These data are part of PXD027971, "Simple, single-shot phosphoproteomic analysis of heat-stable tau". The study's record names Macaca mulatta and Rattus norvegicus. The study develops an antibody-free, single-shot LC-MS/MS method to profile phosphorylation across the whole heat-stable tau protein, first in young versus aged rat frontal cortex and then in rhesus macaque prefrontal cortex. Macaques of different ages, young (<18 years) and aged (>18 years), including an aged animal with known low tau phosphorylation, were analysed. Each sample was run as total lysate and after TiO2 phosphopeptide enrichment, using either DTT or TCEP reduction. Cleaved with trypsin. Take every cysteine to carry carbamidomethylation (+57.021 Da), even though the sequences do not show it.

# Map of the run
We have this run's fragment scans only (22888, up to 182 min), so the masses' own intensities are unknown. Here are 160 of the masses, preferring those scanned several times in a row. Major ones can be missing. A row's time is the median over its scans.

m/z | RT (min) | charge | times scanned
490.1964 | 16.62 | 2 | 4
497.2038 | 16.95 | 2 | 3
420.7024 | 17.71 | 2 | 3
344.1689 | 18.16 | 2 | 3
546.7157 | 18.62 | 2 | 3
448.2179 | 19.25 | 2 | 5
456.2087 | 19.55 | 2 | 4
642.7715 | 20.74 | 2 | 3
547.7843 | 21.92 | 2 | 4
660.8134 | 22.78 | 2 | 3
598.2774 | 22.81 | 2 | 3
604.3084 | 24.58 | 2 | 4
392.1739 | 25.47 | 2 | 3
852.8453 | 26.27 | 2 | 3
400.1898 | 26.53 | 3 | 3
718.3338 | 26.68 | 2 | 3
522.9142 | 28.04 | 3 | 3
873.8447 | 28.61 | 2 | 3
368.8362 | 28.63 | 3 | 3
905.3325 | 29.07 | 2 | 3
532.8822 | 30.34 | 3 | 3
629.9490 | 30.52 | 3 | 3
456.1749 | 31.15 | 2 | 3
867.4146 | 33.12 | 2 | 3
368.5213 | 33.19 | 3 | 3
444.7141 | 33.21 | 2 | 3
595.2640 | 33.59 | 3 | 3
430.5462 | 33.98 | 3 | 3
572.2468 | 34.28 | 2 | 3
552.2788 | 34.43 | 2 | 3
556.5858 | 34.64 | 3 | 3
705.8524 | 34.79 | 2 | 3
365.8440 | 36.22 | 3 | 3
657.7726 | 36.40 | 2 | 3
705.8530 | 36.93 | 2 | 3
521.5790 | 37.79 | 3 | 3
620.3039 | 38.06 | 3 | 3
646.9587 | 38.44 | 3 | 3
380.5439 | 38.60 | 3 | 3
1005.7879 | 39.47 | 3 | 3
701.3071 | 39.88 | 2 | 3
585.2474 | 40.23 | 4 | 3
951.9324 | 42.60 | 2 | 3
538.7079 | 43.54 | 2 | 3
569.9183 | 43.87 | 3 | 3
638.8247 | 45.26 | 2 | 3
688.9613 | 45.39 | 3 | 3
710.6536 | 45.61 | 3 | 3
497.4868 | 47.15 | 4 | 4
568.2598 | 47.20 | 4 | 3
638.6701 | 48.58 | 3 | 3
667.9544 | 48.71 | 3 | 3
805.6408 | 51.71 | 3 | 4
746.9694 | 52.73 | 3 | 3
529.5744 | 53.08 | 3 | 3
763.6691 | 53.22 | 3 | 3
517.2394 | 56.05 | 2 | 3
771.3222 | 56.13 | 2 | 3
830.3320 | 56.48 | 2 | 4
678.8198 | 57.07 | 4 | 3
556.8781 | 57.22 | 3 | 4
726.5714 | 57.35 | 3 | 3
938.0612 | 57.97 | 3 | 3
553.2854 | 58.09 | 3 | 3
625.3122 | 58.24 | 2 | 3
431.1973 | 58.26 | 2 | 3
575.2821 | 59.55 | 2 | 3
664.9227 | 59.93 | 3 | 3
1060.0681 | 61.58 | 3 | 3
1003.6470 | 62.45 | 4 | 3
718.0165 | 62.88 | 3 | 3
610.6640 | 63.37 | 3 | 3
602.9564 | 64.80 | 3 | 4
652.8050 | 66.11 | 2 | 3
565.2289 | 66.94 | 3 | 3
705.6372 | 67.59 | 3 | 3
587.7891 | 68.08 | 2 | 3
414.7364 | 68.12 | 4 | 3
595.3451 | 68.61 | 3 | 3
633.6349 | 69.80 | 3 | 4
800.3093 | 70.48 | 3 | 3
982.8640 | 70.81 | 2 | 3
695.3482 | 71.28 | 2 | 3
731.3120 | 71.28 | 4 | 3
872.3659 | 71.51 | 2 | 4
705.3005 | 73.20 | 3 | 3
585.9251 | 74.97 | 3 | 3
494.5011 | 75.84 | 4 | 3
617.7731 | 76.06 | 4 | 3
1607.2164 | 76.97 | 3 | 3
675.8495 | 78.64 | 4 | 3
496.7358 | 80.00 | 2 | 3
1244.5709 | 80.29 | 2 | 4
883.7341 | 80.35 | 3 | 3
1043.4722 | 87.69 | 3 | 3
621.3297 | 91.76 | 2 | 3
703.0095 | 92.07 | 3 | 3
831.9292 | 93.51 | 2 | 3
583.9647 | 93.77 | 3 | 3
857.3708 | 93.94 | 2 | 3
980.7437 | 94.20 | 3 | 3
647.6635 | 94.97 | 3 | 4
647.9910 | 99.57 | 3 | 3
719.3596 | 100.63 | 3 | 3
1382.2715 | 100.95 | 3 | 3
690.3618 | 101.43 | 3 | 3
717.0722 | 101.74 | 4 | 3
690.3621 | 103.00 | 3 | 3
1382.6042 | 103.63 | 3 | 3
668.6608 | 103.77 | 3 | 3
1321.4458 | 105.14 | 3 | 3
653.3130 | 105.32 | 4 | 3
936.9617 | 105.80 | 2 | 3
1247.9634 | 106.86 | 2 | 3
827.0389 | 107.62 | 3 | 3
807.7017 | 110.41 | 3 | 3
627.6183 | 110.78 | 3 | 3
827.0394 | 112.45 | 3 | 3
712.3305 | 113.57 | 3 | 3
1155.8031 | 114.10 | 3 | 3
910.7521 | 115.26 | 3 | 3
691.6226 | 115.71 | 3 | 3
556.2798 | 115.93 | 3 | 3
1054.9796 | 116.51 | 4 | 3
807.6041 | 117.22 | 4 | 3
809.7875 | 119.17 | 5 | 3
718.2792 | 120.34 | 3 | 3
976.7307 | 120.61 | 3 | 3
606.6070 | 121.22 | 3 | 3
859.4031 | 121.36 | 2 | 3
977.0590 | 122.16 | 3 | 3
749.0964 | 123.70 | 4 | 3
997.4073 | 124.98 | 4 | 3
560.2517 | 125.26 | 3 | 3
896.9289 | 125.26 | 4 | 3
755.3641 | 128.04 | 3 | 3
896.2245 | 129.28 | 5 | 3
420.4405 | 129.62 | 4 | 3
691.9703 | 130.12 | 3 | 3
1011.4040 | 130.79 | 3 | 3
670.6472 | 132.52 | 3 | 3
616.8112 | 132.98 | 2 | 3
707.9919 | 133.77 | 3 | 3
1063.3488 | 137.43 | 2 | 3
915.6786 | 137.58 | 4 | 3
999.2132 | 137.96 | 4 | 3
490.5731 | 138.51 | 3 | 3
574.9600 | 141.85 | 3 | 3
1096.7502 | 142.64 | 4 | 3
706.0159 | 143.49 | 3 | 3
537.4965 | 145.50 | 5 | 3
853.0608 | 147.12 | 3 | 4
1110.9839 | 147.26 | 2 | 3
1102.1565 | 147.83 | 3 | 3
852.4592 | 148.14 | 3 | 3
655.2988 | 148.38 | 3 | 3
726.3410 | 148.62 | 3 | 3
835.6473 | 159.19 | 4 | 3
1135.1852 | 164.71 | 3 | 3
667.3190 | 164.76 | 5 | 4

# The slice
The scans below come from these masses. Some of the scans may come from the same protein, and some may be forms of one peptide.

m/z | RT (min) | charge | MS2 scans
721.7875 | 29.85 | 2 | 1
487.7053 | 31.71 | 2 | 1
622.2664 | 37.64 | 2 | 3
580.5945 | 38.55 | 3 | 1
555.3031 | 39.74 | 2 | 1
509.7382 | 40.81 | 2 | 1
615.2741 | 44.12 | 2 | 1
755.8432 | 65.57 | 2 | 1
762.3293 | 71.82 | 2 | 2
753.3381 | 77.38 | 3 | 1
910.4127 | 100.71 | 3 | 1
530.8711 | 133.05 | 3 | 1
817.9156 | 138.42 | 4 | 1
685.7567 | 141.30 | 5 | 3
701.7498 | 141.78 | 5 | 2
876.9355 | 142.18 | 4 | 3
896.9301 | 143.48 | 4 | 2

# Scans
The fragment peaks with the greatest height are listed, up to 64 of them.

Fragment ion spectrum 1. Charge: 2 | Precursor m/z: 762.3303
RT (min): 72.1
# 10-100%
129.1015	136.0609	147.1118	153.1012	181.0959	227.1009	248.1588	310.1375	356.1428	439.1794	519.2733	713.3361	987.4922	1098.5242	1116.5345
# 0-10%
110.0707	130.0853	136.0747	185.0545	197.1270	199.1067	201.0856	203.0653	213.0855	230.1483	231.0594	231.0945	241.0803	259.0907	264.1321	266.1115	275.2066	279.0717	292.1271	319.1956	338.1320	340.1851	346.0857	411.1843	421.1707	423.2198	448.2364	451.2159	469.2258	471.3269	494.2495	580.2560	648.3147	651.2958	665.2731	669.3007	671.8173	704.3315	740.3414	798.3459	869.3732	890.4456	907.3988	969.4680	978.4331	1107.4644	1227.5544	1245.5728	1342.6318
Sequences that fit:
  T(+79.97)PEEPELEAEATK - 0.99
Marked peaks:
y1-H2O: 129.1015
y1-NH3: 130.0853
y1: 147.1118
b2-H3PO4: 181.0959
PE-CO internal: 199.1067
EA internal: 201.0856
PE internal: 227.1009
y2-H2O: 230.1483
EE-CO internal: 231.0945
EE-H2O internal: 241.0803
y2: 248.1588
EE internal: 259.0907
b2: 279.0717
b3-H3PO4: 310.1375
y3: 319.1956
PEE-H2O internal: 338.1320
PEL internal: 340.1851
PEE internal: 356.1428
b4-H3PO4: 439.1794
y4: 448.2364
EPEL internal: 469.2258
y9²⁺: 494.2495
y5: 519.2733
y6: 648.3147
b6-H3PO4: 665.2731
PELEAE internal: 669.3007
y12²⁺: 671.8173
precursor-H3PO4²⁺: 713.3361
y8: 890.4456
b8-H3PO4: 907.3988
b9-H3PO4: 978.4331
y9: 987.4922
y10-H2O: 1098.5242
y10: 1116.5345
y11-H2O: 1227.5544
y11: 1245.5728
y12: 1342.6318

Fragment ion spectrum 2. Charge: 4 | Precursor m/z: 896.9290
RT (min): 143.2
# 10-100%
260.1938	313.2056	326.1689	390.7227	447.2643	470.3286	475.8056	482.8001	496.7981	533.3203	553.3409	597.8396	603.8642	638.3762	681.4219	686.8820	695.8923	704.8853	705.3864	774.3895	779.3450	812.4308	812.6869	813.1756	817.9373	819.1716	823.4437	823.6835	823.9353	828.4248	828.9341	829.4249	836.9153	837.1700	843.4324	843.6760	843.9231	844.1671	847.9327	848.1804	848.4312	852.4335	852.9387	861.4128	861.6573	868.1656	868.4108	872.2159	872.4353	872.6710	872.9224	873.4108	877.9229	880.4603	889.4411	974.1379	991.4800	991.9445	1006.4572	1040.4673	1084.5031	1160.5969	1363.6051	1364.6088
Sequences that fit:
  RRPTPATLVLTS(+79.97)DQS(+79.97)S(+79.97)PEVDEDRIPNPLLK - 0.90
  RRPTPATLVLT(+79.97)SDQS(+79.97)S(+79.97)PEVDEDRIPNPLLK - 0.05
Too few site-determining ions to place the modification firmly.
Marked peaks (top candidate):
y2: 260.1938
b2: 313.2056
PEV internal: 326.1689
b7²⁺: 390.7227
b8²⁺: 447.2643
y4: 470.3286
y8²⁺: 475.8056
b9²⁺: 496.7981
y9²⁺: 533.3203
b10²⁺: 553.3409
y10²⁺: 597.8396
b11²⁺: 603.8642
b12-H3PO4²⁺: 638.3762
y6: 681.4219
b13-H3PO4²⁺: 695.8923
y12²⁺: 704.8853
y12²⁺ 13C: 705.3864
y14²⁺: 817.9373

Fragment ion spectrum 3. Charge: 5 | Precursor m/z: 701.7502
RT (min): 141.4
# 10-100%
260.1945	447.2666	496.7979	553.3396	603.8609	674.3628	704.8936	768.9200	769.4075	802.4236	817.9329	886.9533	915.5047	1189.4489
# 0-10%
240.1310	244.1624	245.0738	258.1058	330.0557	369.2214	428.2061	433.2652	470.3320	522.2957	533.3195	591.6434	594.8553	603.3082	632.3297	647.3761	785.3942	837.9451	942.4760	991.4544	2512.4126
Relative to scan 2, the neutral mass is about 79.97 Da lighter. Shared peaks include scan 2's b8²⁺, b9²⁺, b10²⁺, b11²⁺, y2, y4, y9²⁺ and y14²⁺.
Sequences that fit:
  RRPTPATLVLTSDQS(+79.97)S(+79.97)PEVDEDRIPNPLLK - 0.85
Marked peaks:
DE internal: 245.0738
y2: 260.1945
b8²⁺: 447.2666
y4: 470.3320
b9²⁺: 496.7979
y9²⁺: 533.3195
b10²⁺: 553.3396
b11-H2O²⁺: 594.8553
b11²⁺: 603.8609
b12²⁺: 647.3761
b13²⁺: 704.8936
b14²⁺: 768.9200
y13²⁺: 769.4075
y14²⁺: 817.9329

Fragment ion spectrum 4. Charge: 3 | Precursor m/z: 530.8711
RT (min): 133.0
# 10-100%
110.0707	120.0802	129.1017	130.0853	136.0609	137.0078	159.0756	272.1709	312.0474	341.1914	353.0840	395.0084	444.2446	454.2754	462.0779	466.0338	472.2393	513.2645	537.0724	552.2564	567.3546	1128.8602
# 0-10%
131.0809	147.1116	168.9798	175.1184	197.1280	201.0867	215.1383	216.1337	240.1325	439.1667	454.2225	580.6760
Sequences that fit: unidentified

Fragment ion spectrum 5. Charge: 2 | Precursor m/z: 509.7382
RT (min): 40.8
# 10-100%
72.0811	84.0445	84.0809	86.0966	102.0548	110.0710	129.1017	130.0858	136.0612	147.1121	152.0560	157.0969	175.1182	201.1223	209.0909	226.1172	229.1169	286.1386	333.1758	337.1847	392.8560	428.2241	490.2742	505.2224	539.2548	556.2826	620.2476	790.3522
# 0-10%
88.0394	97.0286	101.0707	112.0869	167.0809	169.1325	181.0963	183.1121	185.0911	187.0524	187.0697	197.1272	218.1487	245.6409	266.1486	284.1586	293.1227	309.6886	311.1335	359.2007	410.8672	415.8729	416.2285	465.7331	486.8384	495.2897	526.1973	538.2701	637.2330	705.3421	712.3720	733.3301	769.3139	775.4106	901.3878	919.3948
Sequences that fit:
  VEGLDGDGEK - 0.99
Marked peaks:
immonium V: 72.0811
immonium E-H2O: 84.0445
immonium K-NH3: 84.0809
immonium L/I: 86.0966
immonium D: 88.0394
immonium E: 102.0548
y1-H2O: 129.1017
y1-NH3: 130.0858
y1: 147.1121
a2: 201.1223
b2: 229.1169
b3: 286.1386
y3: 333.1758
y5: 505.2224
y6: 620.2476
y7: 733.3301
y8: 790.3522
y9-H2O: 901.3878
y9: 919.3948

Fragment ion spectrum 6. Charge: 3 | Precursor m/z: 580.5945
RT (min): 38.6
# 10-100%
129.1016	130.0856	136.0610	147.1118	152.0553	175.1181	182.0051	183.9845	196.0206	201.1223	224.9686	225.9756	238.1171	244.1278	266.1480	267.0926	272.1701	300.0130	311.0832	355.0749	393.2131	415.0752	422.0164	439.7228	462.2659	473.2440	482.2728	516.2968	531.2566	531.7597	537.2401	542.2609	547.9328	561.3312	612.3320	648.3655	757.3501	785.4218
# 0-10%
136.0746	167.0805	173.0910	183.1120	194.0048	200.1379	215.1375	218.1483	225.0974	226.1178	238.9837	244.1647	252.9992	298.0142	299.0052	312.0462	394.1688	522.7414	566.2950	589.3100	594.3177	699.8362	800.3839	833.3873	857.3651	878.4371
Sequences that fit:
  KDSQNS(+79.97)SQHSVSSLR - 0.35
  KDS(+79.97)QNSSQHSVSSLR - 0.35
  KDSQNSS(+79.97)QHSVSSLR - 0.30
Too few site-determining ions to place the modification firmly.
Marked peaks (top candidate):
y1: 175.1181
b2-H2O: 226.1178
b2: 244.1278
y7²⁺: 393.2131
y4: 462.2659
precursor-H3PO4³⁺: 547.9328
y5: 561.3312
y6: 648.3655
y13-H3PO4²⁺: 699.8362
y14-H3PO4²⁺: 757.3501
y7: 785.4218
b8-H3PO4: 857.3651

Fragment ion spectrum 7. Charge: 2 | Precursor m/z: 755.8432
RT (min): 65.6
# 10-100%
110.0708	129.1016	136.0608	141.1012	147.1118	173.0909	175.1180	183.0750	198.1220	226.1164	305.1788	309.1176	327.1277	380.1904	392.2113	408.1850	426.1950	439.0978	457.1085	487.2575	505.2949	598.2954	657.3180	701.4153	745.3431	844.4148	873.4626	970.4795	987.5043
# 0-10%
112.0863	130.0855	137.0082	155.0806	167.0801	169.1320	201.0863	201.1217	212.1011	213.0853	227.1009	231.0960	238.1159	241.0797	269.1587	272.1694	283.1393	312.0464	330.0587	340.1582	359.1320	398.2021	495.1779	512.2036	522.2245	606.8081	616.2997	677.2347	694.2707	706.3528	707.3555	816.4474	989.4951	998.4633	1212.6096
Sequences that fit:
  EAGS(+79.97)VNGDPVLSGTK - 0.99
Marked peaks:
y1-H2O: 129.1016
y1-NH3: 130.0855
y1: 147.1118
a2: 173.0909
b2-H2O: 183.0750
b2: 201.0863
LS internal: 201.1217
DP internal: 213.0853
y3: 305.1788
b4-H3PO4: 327.1277
y4: 392.2113
b5-H3PO4: 426.1950
y5: 505.2949
y13-H3PO4²⁺: 606.8081
y7: 701.4153
y8: 816.4474
y9: 873.4626
y10-NH3: 970.4795
y10: 987.5043
y13-H3PO4: 1212.6096

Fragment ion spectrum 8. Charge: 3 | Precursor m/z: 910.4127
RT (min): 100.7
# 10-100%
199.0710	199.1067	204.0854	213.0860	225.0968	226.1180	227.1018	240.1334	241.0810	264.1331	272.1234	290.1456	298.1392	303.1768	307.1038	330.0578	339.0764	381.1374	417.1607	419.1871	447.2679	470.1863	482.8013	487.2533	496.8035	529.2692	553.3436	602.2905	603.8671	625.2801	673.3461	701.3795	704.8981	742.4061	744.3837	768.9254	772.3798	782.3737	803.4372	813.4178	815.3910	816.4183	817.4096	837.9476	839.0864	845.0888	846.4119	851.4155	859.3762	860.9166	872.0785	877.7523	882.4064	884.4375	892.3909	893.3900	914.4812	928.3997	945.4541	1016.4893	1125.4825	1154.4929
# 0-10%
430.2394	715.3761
Relative to scan 3, this peptide measures about 775.50 Da lighter. Shared peaks include scan 3's b8²⁺, b9²⁺, b10²⁺, b11²⁺, b13²⁺ and b14²⁺.
Sequences that fit:
  RRPTPATLVLTSDQS(+79.97)S(+79.97)PEVDEDR - 0.90
Marked peaks:
y2: 290.1456
y3: 419.1871
b8²⁺: 447.2679
b9²⁺: 496.8035
b10²⁺: 553.3436
b11²⁺: 603.8671
b13²⁺: 704.8981
b14²⁺: 768.9254
b15-H3PO4²⁺: 803.4372
y7: 859.3762
precursor-H3PO4³⁺: 877.7523
y8-H3PO4: 928.3997

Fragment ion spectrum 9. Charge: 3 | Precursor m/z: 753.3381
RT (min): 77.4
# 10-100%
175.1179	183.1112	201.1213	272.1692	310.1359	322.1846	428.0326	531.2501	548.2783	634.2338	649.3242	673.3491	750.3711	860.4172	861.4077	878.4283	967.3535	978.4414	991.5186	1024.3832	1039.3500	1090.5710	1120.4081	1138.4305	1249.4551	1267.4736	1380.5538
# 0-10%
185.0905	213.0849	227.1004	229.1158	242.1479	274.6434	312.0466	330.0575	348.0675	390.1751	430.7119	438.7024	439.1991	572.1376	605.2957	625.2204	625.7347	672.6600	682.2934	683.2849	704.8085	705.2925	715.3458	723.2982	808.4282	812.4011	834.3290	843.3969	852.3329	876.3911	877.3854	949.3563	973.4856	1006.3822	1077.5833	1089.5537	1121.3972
Sequences that fit:
  EVNQHDEDGNELQTTPEFR - 0.99
Marked peaks:
y1: 175.1179
a2: 201.1213
PE internal: 227.1004
b2: 229.1158
LQ internal: 242.1479
y4²⁺: 274.6434
y2: 322.1846
y7-H2O²⁺: 430.7119
y4-NH3: 531.2501
y4: 548.2783
b11²⁺: 634.2338
y5: 649.3242
b6-H2O: 705.2925
b6: 723.2982
y6: 750.3711
b7-H2O: 834.3290
b7: 852.3329
y7-H2O: 860.4172
y7-NH3: 861.4077
y7: 878.4283
b8-H2O: 949.3563
y8: 991.5186
b9-H2O: 1006.3822
b9: 1024.3832
b10-H2O: 1120.4081
b10-NH3: 1121.3972
b10: 1138.4305
b11-H2O: 1249.4551
b11: 1267.4736
b12: 1380.5538

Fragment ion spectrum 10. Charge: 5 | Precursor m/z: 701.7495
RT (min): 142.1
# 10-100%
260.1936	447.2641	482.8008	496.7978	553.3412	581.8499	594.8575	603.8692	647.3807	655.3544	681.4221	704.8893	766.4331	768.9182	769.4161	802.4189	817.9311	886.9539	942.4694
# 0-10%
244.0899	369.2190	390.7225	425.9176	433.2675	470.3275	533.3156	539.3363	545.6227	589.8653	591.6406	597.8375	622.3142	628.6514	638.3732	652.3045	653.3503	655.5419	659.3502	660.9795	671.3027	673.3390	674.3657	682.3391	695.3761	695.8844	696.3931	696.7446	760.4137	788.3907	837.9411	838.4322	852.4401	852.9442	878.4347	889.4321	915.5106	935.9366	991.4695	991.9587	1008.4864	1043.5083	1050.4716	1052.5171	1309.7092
Same precursor as scan 3. Recurring here: that scan's b11²⁺, b12²⁺, b13²⁺, b14²⁺, y2, y4, y9²⁺ and y14²⁺.
Sequences that fit:
  RRPTPATLVLTSDQS(+79.97)S(+79.97)PEVDEDRIPNPLLK - 0.80
  RRPTPATLVLTS(+79.97)DQSS(+79.97)PEVDEDRIPNPLLK - 0.10
  RRPTPATLVLT(+79.97)SDQSS(+79.97)PEVDEDRIPNPLLK - 0.10
Too few site-determining ions to place the modification firmly.
Marked peaks (top candidate):
DQ internal: 244.0899
y2: 260.1936
b7²⁺: 390.7225
b8²⁺: 447.2641
y4: 470.3275
b9²⁺: 496.7978
y9²⁺: 533.3156
y14³⁺: 545.6227
b10²⁺: 553.3412
b11-H2O²⁺: 594.8575
y10²⁺: 597.8375
b11²⁺: 603.8692
b12-H2O²⁺: 638.3732
b12²⁺: 647.3807
y11²⁺: 655.3544
y6: 681.4221
b13-H2O²⁺: 695.8844
b13²⁺: 704.8893
b14-NH3²⁺: 760.4137
b14²⁺: 768.9182
b14²⁺ 13C: 769.4161
y14²⁺: 817.9311
y15-H3PO4²⁺: 852.4401
y15-H3PO4²⁺ 13C: 852.9442
y16-H3PO4²⁺: 935.9366
y11: 1309.7092

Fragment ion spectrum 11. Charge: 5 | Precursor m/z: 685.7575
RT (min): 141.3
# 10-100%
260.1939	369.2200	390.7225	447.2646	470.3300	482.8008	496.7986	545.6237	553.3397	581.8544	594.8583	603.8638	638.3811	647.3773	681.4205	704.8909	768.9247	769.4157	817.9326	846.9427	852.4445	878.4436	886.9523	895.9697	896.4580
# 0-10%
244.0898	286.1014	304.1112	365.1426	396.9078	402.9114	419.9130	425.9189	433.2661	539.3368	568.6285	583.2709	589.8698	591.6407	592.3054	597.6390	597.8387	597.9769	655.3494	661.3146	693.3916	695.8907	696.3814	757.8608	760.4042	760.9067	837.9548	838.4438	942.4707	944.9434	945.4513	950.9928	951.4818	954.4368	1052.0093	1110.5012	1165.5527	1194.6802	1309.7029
Relative to scan 3, this peptide measures about 79.96 Da lighter. Shared peaks include scan 3's b11²⁺, b12²⁺, b13²⁺, b14²⁺, y2, y4, y13²⁺ and y14²⁺.
Sequences that fit:
  RRPTPATLVLTSDQSS(+79.97)PEVDEDRIPNPLLK - 0.95
Marked peaks:
DQ internal: 244.0898
y2: 260.1939
TSD-H2O internal: 286.1014
TSD internal: 304.1112
b7²⁺: 390.7225
b11³⁺: 402.9114
b8²⁺: 447.2646
y4: 470.3300
b9²⁺: 496.7986
y14³⁺: 545.6237
b10²⁺: 553.3397
b11-H2O²⁺: 594.8583
y10²⁺: 597.8387
b11²⁺: 603.8638
b12-H2O²⁺: 638.3811
b12²⁺: 647.3773
y11²⁺: 655.3494
y6: 681.4205
b13-H2O²⁺: 695.8907
b13-NH3²⁺: 696.3814
b13²⁺: 704.8909
b14-NH3²⁺: 760.4042
b14-NH3²⁺ 13C: 760.9067
b14²⁺: 768.9247
y13²⁺: 769.4157
y14²⁺: 817.9326
b16-H3PO4²⁺: 846.9427
y15-H3PO4²⁺: 852.4445
y16²⁺: 944.9434
y16²⁺ 13C: 945.4513
y10: 1194.6802
y11: 1309.7029

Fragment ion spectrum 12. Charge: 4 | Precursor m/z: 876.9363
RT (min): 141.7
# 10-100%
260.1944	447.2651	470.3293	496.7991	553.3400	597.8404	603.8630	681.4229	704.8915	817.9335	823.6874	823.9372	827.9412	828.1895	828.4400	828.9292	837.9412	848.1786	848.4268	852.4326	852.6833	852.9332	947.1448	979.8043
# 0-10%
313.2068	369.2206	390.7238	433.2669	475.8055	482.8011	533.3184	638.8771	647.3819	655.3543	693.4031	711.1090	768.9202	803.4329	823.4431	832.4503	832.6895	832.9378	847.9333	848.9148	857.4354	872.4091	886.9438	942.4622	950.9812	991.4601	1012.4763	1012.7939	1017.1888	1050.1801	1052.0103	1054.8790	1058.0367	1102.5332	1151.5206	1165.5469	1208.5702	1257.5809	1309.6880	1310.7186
The same neutral mass as scan 3, in a different charge state and at about the same time. The peaks in common include scan 3's b11²⁺, b12²⁺, b13²⁺, b14²⁺, y2, y4, y9²⁺ and y14²⁺.
Sequences that fit:
  RRPTPATLVLTSDQS(+79.97)S(+79.97)PEVDEDRIPNPLLK - 0.90
  RRPTPATLVLTS(+79.97)DQSS(+79.97)PEVDEDRIPNPLLK - 0.05
Too few site-determining ions to place the modification firmly.
Marked peaks (top candidate):
y2: 260.1944
b2: 313.2068
b7²⁺: 390.7238
b8²⁺: 447.2651
y4: 470.3293
y8²⁺: 475.8055
b9²⁺: 496.7991
y9²⁺: 533.3184
b10²⁺: 553.3400
y10²⁺: 597.8404
b11²⁺: 603.8630
b12²⁺: 647.3819
y11²⁺: 655.3543
y6: 681.4229
b13²⁺: 704.8915
b14²⁺: 768.9202
b15-H3PO4²⁺: 803.4329
y14²⁺: 817.9335
y20-H3PO4²⁺: 1151.5206
y11: 1309.6880

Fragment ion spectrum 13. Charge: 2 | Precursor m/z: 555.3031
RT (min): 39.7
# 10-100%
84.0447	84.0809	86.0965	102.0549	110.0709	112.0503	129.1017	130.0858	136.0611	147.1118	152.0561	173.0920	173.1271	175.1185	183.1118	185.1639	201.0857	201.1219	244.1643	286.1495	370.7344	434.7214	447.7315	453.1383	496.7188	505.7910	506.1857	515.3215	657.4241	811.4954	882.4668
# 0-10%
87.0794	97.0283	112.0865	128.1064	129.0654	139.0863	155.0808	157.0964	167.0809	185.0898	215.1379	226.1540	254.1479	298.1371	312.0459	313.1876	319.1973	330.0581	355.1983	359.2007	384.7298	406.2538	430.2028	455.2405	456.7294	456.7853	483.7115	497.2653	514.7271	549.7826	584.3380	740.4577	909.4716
Sequences that fit:
  VTAT(+79.97)PLKTAK - 0.98
Marked peaks:
immonium K-NH3: 84.0809
immonium L/I: 86.0965
y1-H2O: 129.1017
y1-NH3: 130.0858
y1: 147.1118
a2: 173.1271
b2-H2O: 183.1118
b2: 201.1219
a3: 244.1643
b3-H2O: 254.1479
y3: 319.1973
b4-H3PO4: 355.1983
y7-H3PO4²⁺: 370.7344
y8-H3PO4²⁺: 406.2538
y8²⁺: 455.2405
y6: 657.4241
y7-H3PO4: 740.4577
y8-H3PO4: 811.4954
y8: 909.4716

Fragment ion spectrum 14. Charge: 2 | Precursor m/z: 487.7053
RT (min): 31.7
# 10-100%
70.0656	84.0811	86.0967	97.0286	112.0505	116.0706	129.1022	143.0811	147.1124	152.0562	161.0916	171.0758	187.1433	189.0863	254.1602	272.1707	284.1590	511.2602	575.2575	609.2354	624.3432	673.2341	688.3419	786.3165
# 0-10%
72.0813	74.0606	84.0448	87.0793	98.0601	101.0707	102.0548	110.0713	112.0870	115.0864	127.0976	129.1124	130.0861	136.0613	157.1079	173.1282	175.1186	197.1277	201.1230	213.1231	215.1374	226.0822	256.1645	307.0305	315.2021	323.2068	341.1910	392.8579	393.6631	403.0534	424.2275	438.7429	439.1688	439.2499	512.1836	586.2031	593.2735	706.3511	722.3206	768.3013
Sequences that fit:
  STLSM(+15.99)S(+79.97)PR - 0.99
Marked peaks:
immonium P: 70.0656
immonium T: 74.0606
immonium L/I: 86.0967
immonium R-NH3: 112.0870
immonium R: 129.1124
y1-H2O: 157.1079
a2: 161.0916
b2-H2O: 171.0758
LS-CO internal: 173.1282
y1: 175.1186
TL-CO internal: 187.1433
b2: 189.0863
TL-H2O internal: 197.1277
LS internal: 201.1230
TL internal: 215.1374
y2-H2O: 254.1602
y2: 272.1707
b3-H2O: 284.1590
y3-H3PO4: 341.1910
y6²⁺: 393.6631
y3: 439.1688
y5-H3PO4: 575.2575
y4: 586.2031
y5-CH4SO: 609.2354
y5: 673.2341
y6-H3PO4: 688.3419
y6-CH4SO: 722.3206
y6-H2O: 768.3013
y6: 786.3165

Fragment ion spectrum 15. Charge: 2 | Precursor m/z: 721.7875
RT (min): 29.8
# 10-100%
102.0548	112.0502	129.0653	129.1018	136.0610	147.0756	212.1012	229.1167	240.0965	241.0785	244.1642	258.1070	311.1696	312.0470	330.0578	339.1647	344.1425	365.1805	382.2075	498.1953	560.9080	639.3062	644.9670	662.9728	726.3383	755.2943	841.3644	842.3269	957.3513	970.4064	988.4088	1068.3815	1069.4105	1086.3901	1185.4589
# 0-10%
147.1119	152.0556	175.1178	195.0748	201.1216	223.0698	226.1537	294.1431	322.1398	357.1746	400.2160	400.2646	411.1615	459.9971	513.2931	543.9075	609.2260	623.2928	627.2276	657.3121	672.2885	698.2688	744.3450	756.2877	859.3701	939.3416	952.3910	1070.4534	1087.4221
Sequences that fit:
  EQVEDSGAESS(+79.97)PK - 0.98
Marked peaks:
a1: 102.0548
GA internal: 129.0653
y1-H2O: 129.1018
y1: 147.1119
VE-CO internal: 201.1216
y2-H2O: 226.1537
VE internal: 229.1167
b2-H2O: 240.0965
b2-NH3: 241.0785
y2: 244.1642
b2: 258.1070
b3-H2O: 339.1647
VED internal: 344.1425
b3: 357.1746
y4-H3PO4: 400.2160
y3: 411.1615
y4: 498.1953
y5-H2O: 609.2260
y7-H3PO4: 657.3121
y6: 698.2688
y8-H3PO4: 744.3450
y7: 755.2943
y8: 842.3269
y9-H3PO4: 859.3701
y9-H2O: 939.3416
y9: 957.3513
y10-H3PO4: 988.4088
y10-H2O: 1068.3815
y10: 1086.3901
y11: 1185.4589

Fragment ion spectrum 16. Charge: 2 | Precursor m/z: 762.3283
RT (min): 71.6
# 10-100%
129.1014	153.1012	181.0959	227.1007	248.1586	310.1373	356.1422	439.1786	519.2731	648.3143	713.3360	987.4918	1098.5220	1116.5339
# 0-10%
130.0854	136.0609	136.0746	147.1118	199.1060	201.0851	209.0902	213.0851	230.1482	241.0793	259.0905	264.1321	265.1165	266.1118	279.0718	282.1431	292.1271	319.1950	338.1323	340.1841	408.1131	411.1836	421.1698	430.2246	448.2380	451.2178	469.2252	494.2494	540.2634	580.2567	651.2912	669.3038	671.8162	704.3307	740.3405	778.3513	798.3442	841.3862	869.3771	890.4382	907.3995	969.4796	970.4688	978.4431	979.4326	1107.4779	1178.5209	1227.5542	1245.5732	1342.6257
Same precursor as scan 1. The peaks in common include that scan's y6, y8, y9, y9²⁺, y10, y11, y12 and y12²⁺.
Sequences that fit:
  T(+79.97)PEEPELEAEATK - 0.99
Marked peaks:
y1-H2O: 129.1014
y1-NH3: 130.0854
y1: 147.1118
b2-H3PO4: 181.0959
PE-CO internal: 199.1060
EA internal: 201.0851
PE-H2O internal: 209.0902
PE internal: 227.1007
y2-H2O: 230.1482
EE-H2O internal: 241.0793
y2: 248.1586
EE internal: 259.0905
b2: 279.0718
b3-H3PO4: 310.1373
y3: 319.1950
PEE-H2O internal: 338.1323
PEL internal: 340.1841
PEE internal: 356.1422
b3: 408.1131
y4-H2O: 430.2246
b4-H3PO4: 439.1786
y4: 448.2380
EPEL internal: 469.2252
y9²⁺: 494.2494
y5: 519.2731
PELEA internal: 540.2634
y6: 648.3143
PELEAE internal: 669.3038
y12²⁺: 671.8162
precursor-H3PO4²⁺: 713.3360
b7-H3PO4: 778.3513
y8: 890.4382
b8-H3PO4: 907.3995
y9-H2O: 969.4796
y9-NH3: 970.4688
y9: 987.4918
y10-H2O: 1098.5220
b10-H3PO4: 1107.4779
y10: 1116.5339
b11-H3PO4: 1178.5209
y11-H2O: 1227.5542
y11: 1245.5732
y12: 1342.6257

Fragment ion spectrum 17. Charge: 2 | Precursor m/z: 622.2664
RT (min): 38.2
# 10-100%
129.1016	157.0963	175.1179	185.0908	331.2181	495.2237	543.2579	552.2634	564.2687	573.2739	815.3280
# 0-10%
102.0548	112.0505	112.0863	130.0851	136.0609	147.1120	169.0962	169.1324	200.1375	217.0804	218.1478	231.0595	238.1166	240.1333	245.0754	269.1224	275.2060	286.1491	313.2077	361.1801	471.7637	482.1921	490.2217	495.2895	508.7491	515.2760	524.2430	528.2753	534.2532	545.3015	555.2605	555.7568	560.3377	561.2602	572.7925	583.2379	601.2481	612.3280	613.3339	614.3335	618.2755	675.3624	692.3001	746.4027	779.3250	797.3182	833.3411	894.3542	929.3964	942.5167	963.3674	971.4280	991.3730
Sequences that fit: no peptide assigned

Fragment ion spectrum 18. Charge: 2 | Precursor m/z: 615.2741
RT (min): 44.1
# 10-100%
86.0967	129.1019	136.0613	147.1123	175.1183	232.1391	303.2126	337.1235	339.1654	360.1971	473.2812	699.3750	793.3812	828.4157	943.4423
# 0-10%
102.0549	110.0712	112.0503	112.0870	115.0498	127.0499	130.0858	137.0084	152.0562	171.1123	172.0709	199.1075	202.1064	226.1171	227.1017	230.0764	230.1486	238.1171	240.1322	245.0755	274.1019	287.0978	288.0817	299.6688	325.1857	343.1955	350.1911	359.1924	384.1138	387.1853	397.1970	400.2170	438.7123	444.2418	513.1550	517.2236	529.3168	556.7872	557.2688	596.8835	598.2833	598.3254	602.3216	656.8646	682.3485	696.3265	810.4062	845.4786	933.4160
Sequences that fit:
  GGGDDEPELQGR - 0.99
Marked peaks:
immonium L/I: 86.0967
immonium E: 102.0549
immonium R-NH3: 112.0870
b2: 115.0498
b3: 172.0709
y1: 175.1183
GGD internal: 230.0764
y2: 232.1391
b4: 287.0978
GDD internal: 288.0817
y6²⁺: 350.1911
y3: 360.1971
b5-H2O: 384.1138
y4: 473.2812
b6-H2O: 513.1550
y5: 602.3216
y6-NH3: 682.3485
y6: 699.3750
y7-H2O: 810.4062
y7: 828.4157
y8: 943.4423

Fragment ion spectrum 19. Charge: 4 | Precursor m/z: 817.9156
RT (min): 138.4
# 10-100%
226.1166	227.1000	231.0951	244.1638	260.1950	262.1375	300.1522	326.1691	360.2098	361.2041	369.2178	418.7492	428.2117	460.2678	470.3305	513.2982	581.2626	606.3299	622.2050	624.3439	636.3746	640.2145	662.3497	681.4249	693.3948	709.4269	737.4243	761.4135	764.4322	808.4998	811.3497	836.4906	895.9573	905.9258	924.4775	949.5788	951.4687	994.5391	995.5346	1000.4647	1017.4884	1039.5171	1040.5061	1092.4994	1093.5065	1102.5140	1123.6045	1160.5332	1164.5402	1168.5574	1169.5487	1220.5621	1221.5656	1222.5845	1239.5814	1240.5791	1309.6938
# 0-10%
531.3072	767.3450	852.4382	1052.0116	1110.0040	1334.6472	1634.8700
Compared with scan 11, the neutral mass is about 156.12 Da lighter. Recurring here: scan 11's y2, y4, y6 and y11. Shifted by that mass, divided by the ion's charge: scan 11's b9²⁺ to 418.7492 (b8²⁺ here).
Sequences that fit:
  RPTPATLVLTSDQSS(+79.97)PEVDEDRIPNPLLK - 0.80
  RPTPATLVLTSDQS(+79.97)SPEVDEDRIPNPLLK - 0.05
Too few site-determining ions to place the modification firmly.
Marked peaks (top candidate):
PE internal: 227.1000
y2: 260.1950
PEV internal: 326.1691
b7-H2O²⁺: 360.2098
b7²⁺: 369.2178
b8²⁺: 418.7492
y4: 470.3305
b6-H2O: 606.3299
b6: 624.3439
y6: 681.4249
a7: 709.4269
b7: 737.4243
a8: 808.4998
b8: 836.4906
y15-H3PO4²⁺: 852.4382
y16-H3PO4²⁺: 895.9573
b9: 949.5788
y17-NH3²⁺: 1000.4647
y18-H3PO4²⁺: 1017.4884
b20-H2O²⁺: 1093.5065
b20²⁺: 1102.5140
y19²⁺: 1110.0040
y20²⁺: 1160.5332
y11: 1309.6938
y14: 1634.8700
Looks chimeric with: EEDHEPDKTEAEDYVMAVVDK (3+, m/z 817.03): y2 262.1375, y3 361.2041, y5 531.3072, b5 640.2145, y6 662.3497, y7 761.4135, y8 924.4775, y11 1239.5814

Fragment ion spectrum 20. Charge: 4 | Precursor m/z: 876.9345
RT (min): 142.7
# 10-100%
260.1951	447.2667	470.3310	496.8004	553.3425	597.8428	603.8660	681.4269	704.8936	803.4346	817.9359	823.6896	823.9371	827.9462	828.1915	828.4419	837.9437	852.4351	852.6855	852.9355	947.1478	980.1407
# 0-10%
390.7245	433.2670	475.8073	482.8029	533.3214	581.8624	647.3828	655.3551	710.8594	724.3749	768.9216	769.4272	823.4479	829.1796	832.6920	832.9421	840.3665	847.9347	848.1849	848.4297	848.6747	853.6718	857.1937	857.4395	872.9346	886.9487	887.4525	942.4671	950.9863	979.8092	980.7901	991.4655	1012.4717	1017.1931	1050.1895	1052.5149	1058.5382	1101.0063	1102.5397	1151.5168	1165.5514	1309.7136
Same neutral mass as scan 3, in a different charge state. Shared peaks include that scan's b11²⁺, b12²⁺, b13²⁺, b14²⁺, y2, y4, y9²⁺ and y14²⁺.
Sequences that fit:
  RRPTPATLVLTSDQS(+79.97)S(+79.97)PEVDEDRIPNPLLK - 0.95
  RRPTPATLVLTS(+79.97)DQSS(+79.97)PEVDEDRIPNPLLK - 0.05
Too few site-determining ions to place the modification firmly.
Marked peaks (top candidate):
y2: 260.1951
b7²⁺: 390.7245
b8²⁺: 447.2667
y4: 470.3310
y8²⁺: 475.8073
b9²⁺: 496.8004
y9²⁺: 533.3214
b10²⁺: 553.3425
y10²⁺: 597.8428
b11²⁺: 603.8660
b12²⁺: 647.3828
y11²⁺: 655.3551
y6: 681.4269
b13²⁺: 704.8936
b14²⁺: 768.9216
b14²⁺ 13C: 769.4272
b15-H3PO4²⁺: 803.4346
y14²⁺: 817.9359
y19-H3PO4²⁺: 1101.0063
y20-H3PO4²⁺: 1151.5168
y11: 1309.7136

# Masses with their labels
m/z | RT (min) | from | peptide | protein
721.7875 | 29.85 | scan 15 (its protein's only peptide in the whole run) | EQVEDSGAESS(+79.97)PK | Golgb1 (rests on one peptide)
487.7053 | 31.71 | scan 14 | STLSM(+15.99)S(+79.97)PR | Ppp1r1a
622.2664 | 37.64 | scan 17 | unassigned | -
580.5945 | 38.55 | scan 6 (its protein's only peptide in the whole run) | KDSQNS(+79.97)SQHSVSSLR (site uncertain) | Magi1 (rests on one peptide)
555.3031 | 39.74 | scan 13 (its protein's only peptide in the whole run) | VTAT(+79.97)PLKTAK | Tsr2 (rests on one peptide)
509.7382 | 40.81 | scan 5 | VEGLDGDGEK | Lrpap1
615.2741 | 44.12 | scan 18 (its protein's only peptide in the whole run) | GGGDDEPELQGR | Uncharacterized protein C9orf40 homolog (Q66H24) (rests on one peptide)
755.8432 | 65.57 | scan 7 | EAGS(+79.97)VNGDPVLSGTK | Custos
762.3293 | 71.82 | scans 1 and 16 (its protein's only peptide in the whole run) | T(+79.97)PEEPELEAEATK | Nol3 (rests on one peptide)
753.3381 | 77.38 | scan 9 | EVNQHDEDGNELQTTPEFR | Custos
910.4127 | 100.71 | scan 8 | RRPTPATLVLTSDQS(+79.97)S(+79.97)PEVDEDR | Ppp1r1a
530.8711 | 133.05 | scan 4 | unassigned | -
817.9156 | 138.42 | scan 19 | RPTPATLVLTSDQSS(+79.97)PEVDEDRIPNPLLK (site uncertain) | Ppp1r1a
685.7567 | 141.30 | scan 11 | RRPTPATLVLTSDQSS(+79.97)PEVDEDRIPNPLLK | Ppp1r1a
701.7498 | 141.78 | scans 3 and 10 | RRPTPATLVLTSDQS(+79.97)S(+79.97)PEVDEDRIPNPLLK | Ppp1r1a
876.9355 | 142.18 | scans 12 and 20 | RRPTPATLVLTSDQS(+79.97)S(+79.97)PEVDEDRIPNPLLK (site uncertain) | Ppp1r1a
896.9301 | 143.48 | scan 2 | RRPTPATLVLTS(+79.97)DQS(+79.97)S(+79.97)PEVDEDRIPNPLLK (site uncertain) | Ppp1r1a

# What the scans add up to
- Scans 2, 3, 8, 10, 11, 12, 14, 19 and 20: 4 peptides of Protein phosphatase 1 regulatory subunit 1A (Ppp1r1a, P19103, Rattus norvegicus). These scans cover residues 32-69 of its 171 residues.
- Scans 7 and 9: 2 peptides of Protein CUSTOS (Custos, Q5I034, Rattus norvegicus). These scans cover residues 66-84 and 235-249 of its 277 residues.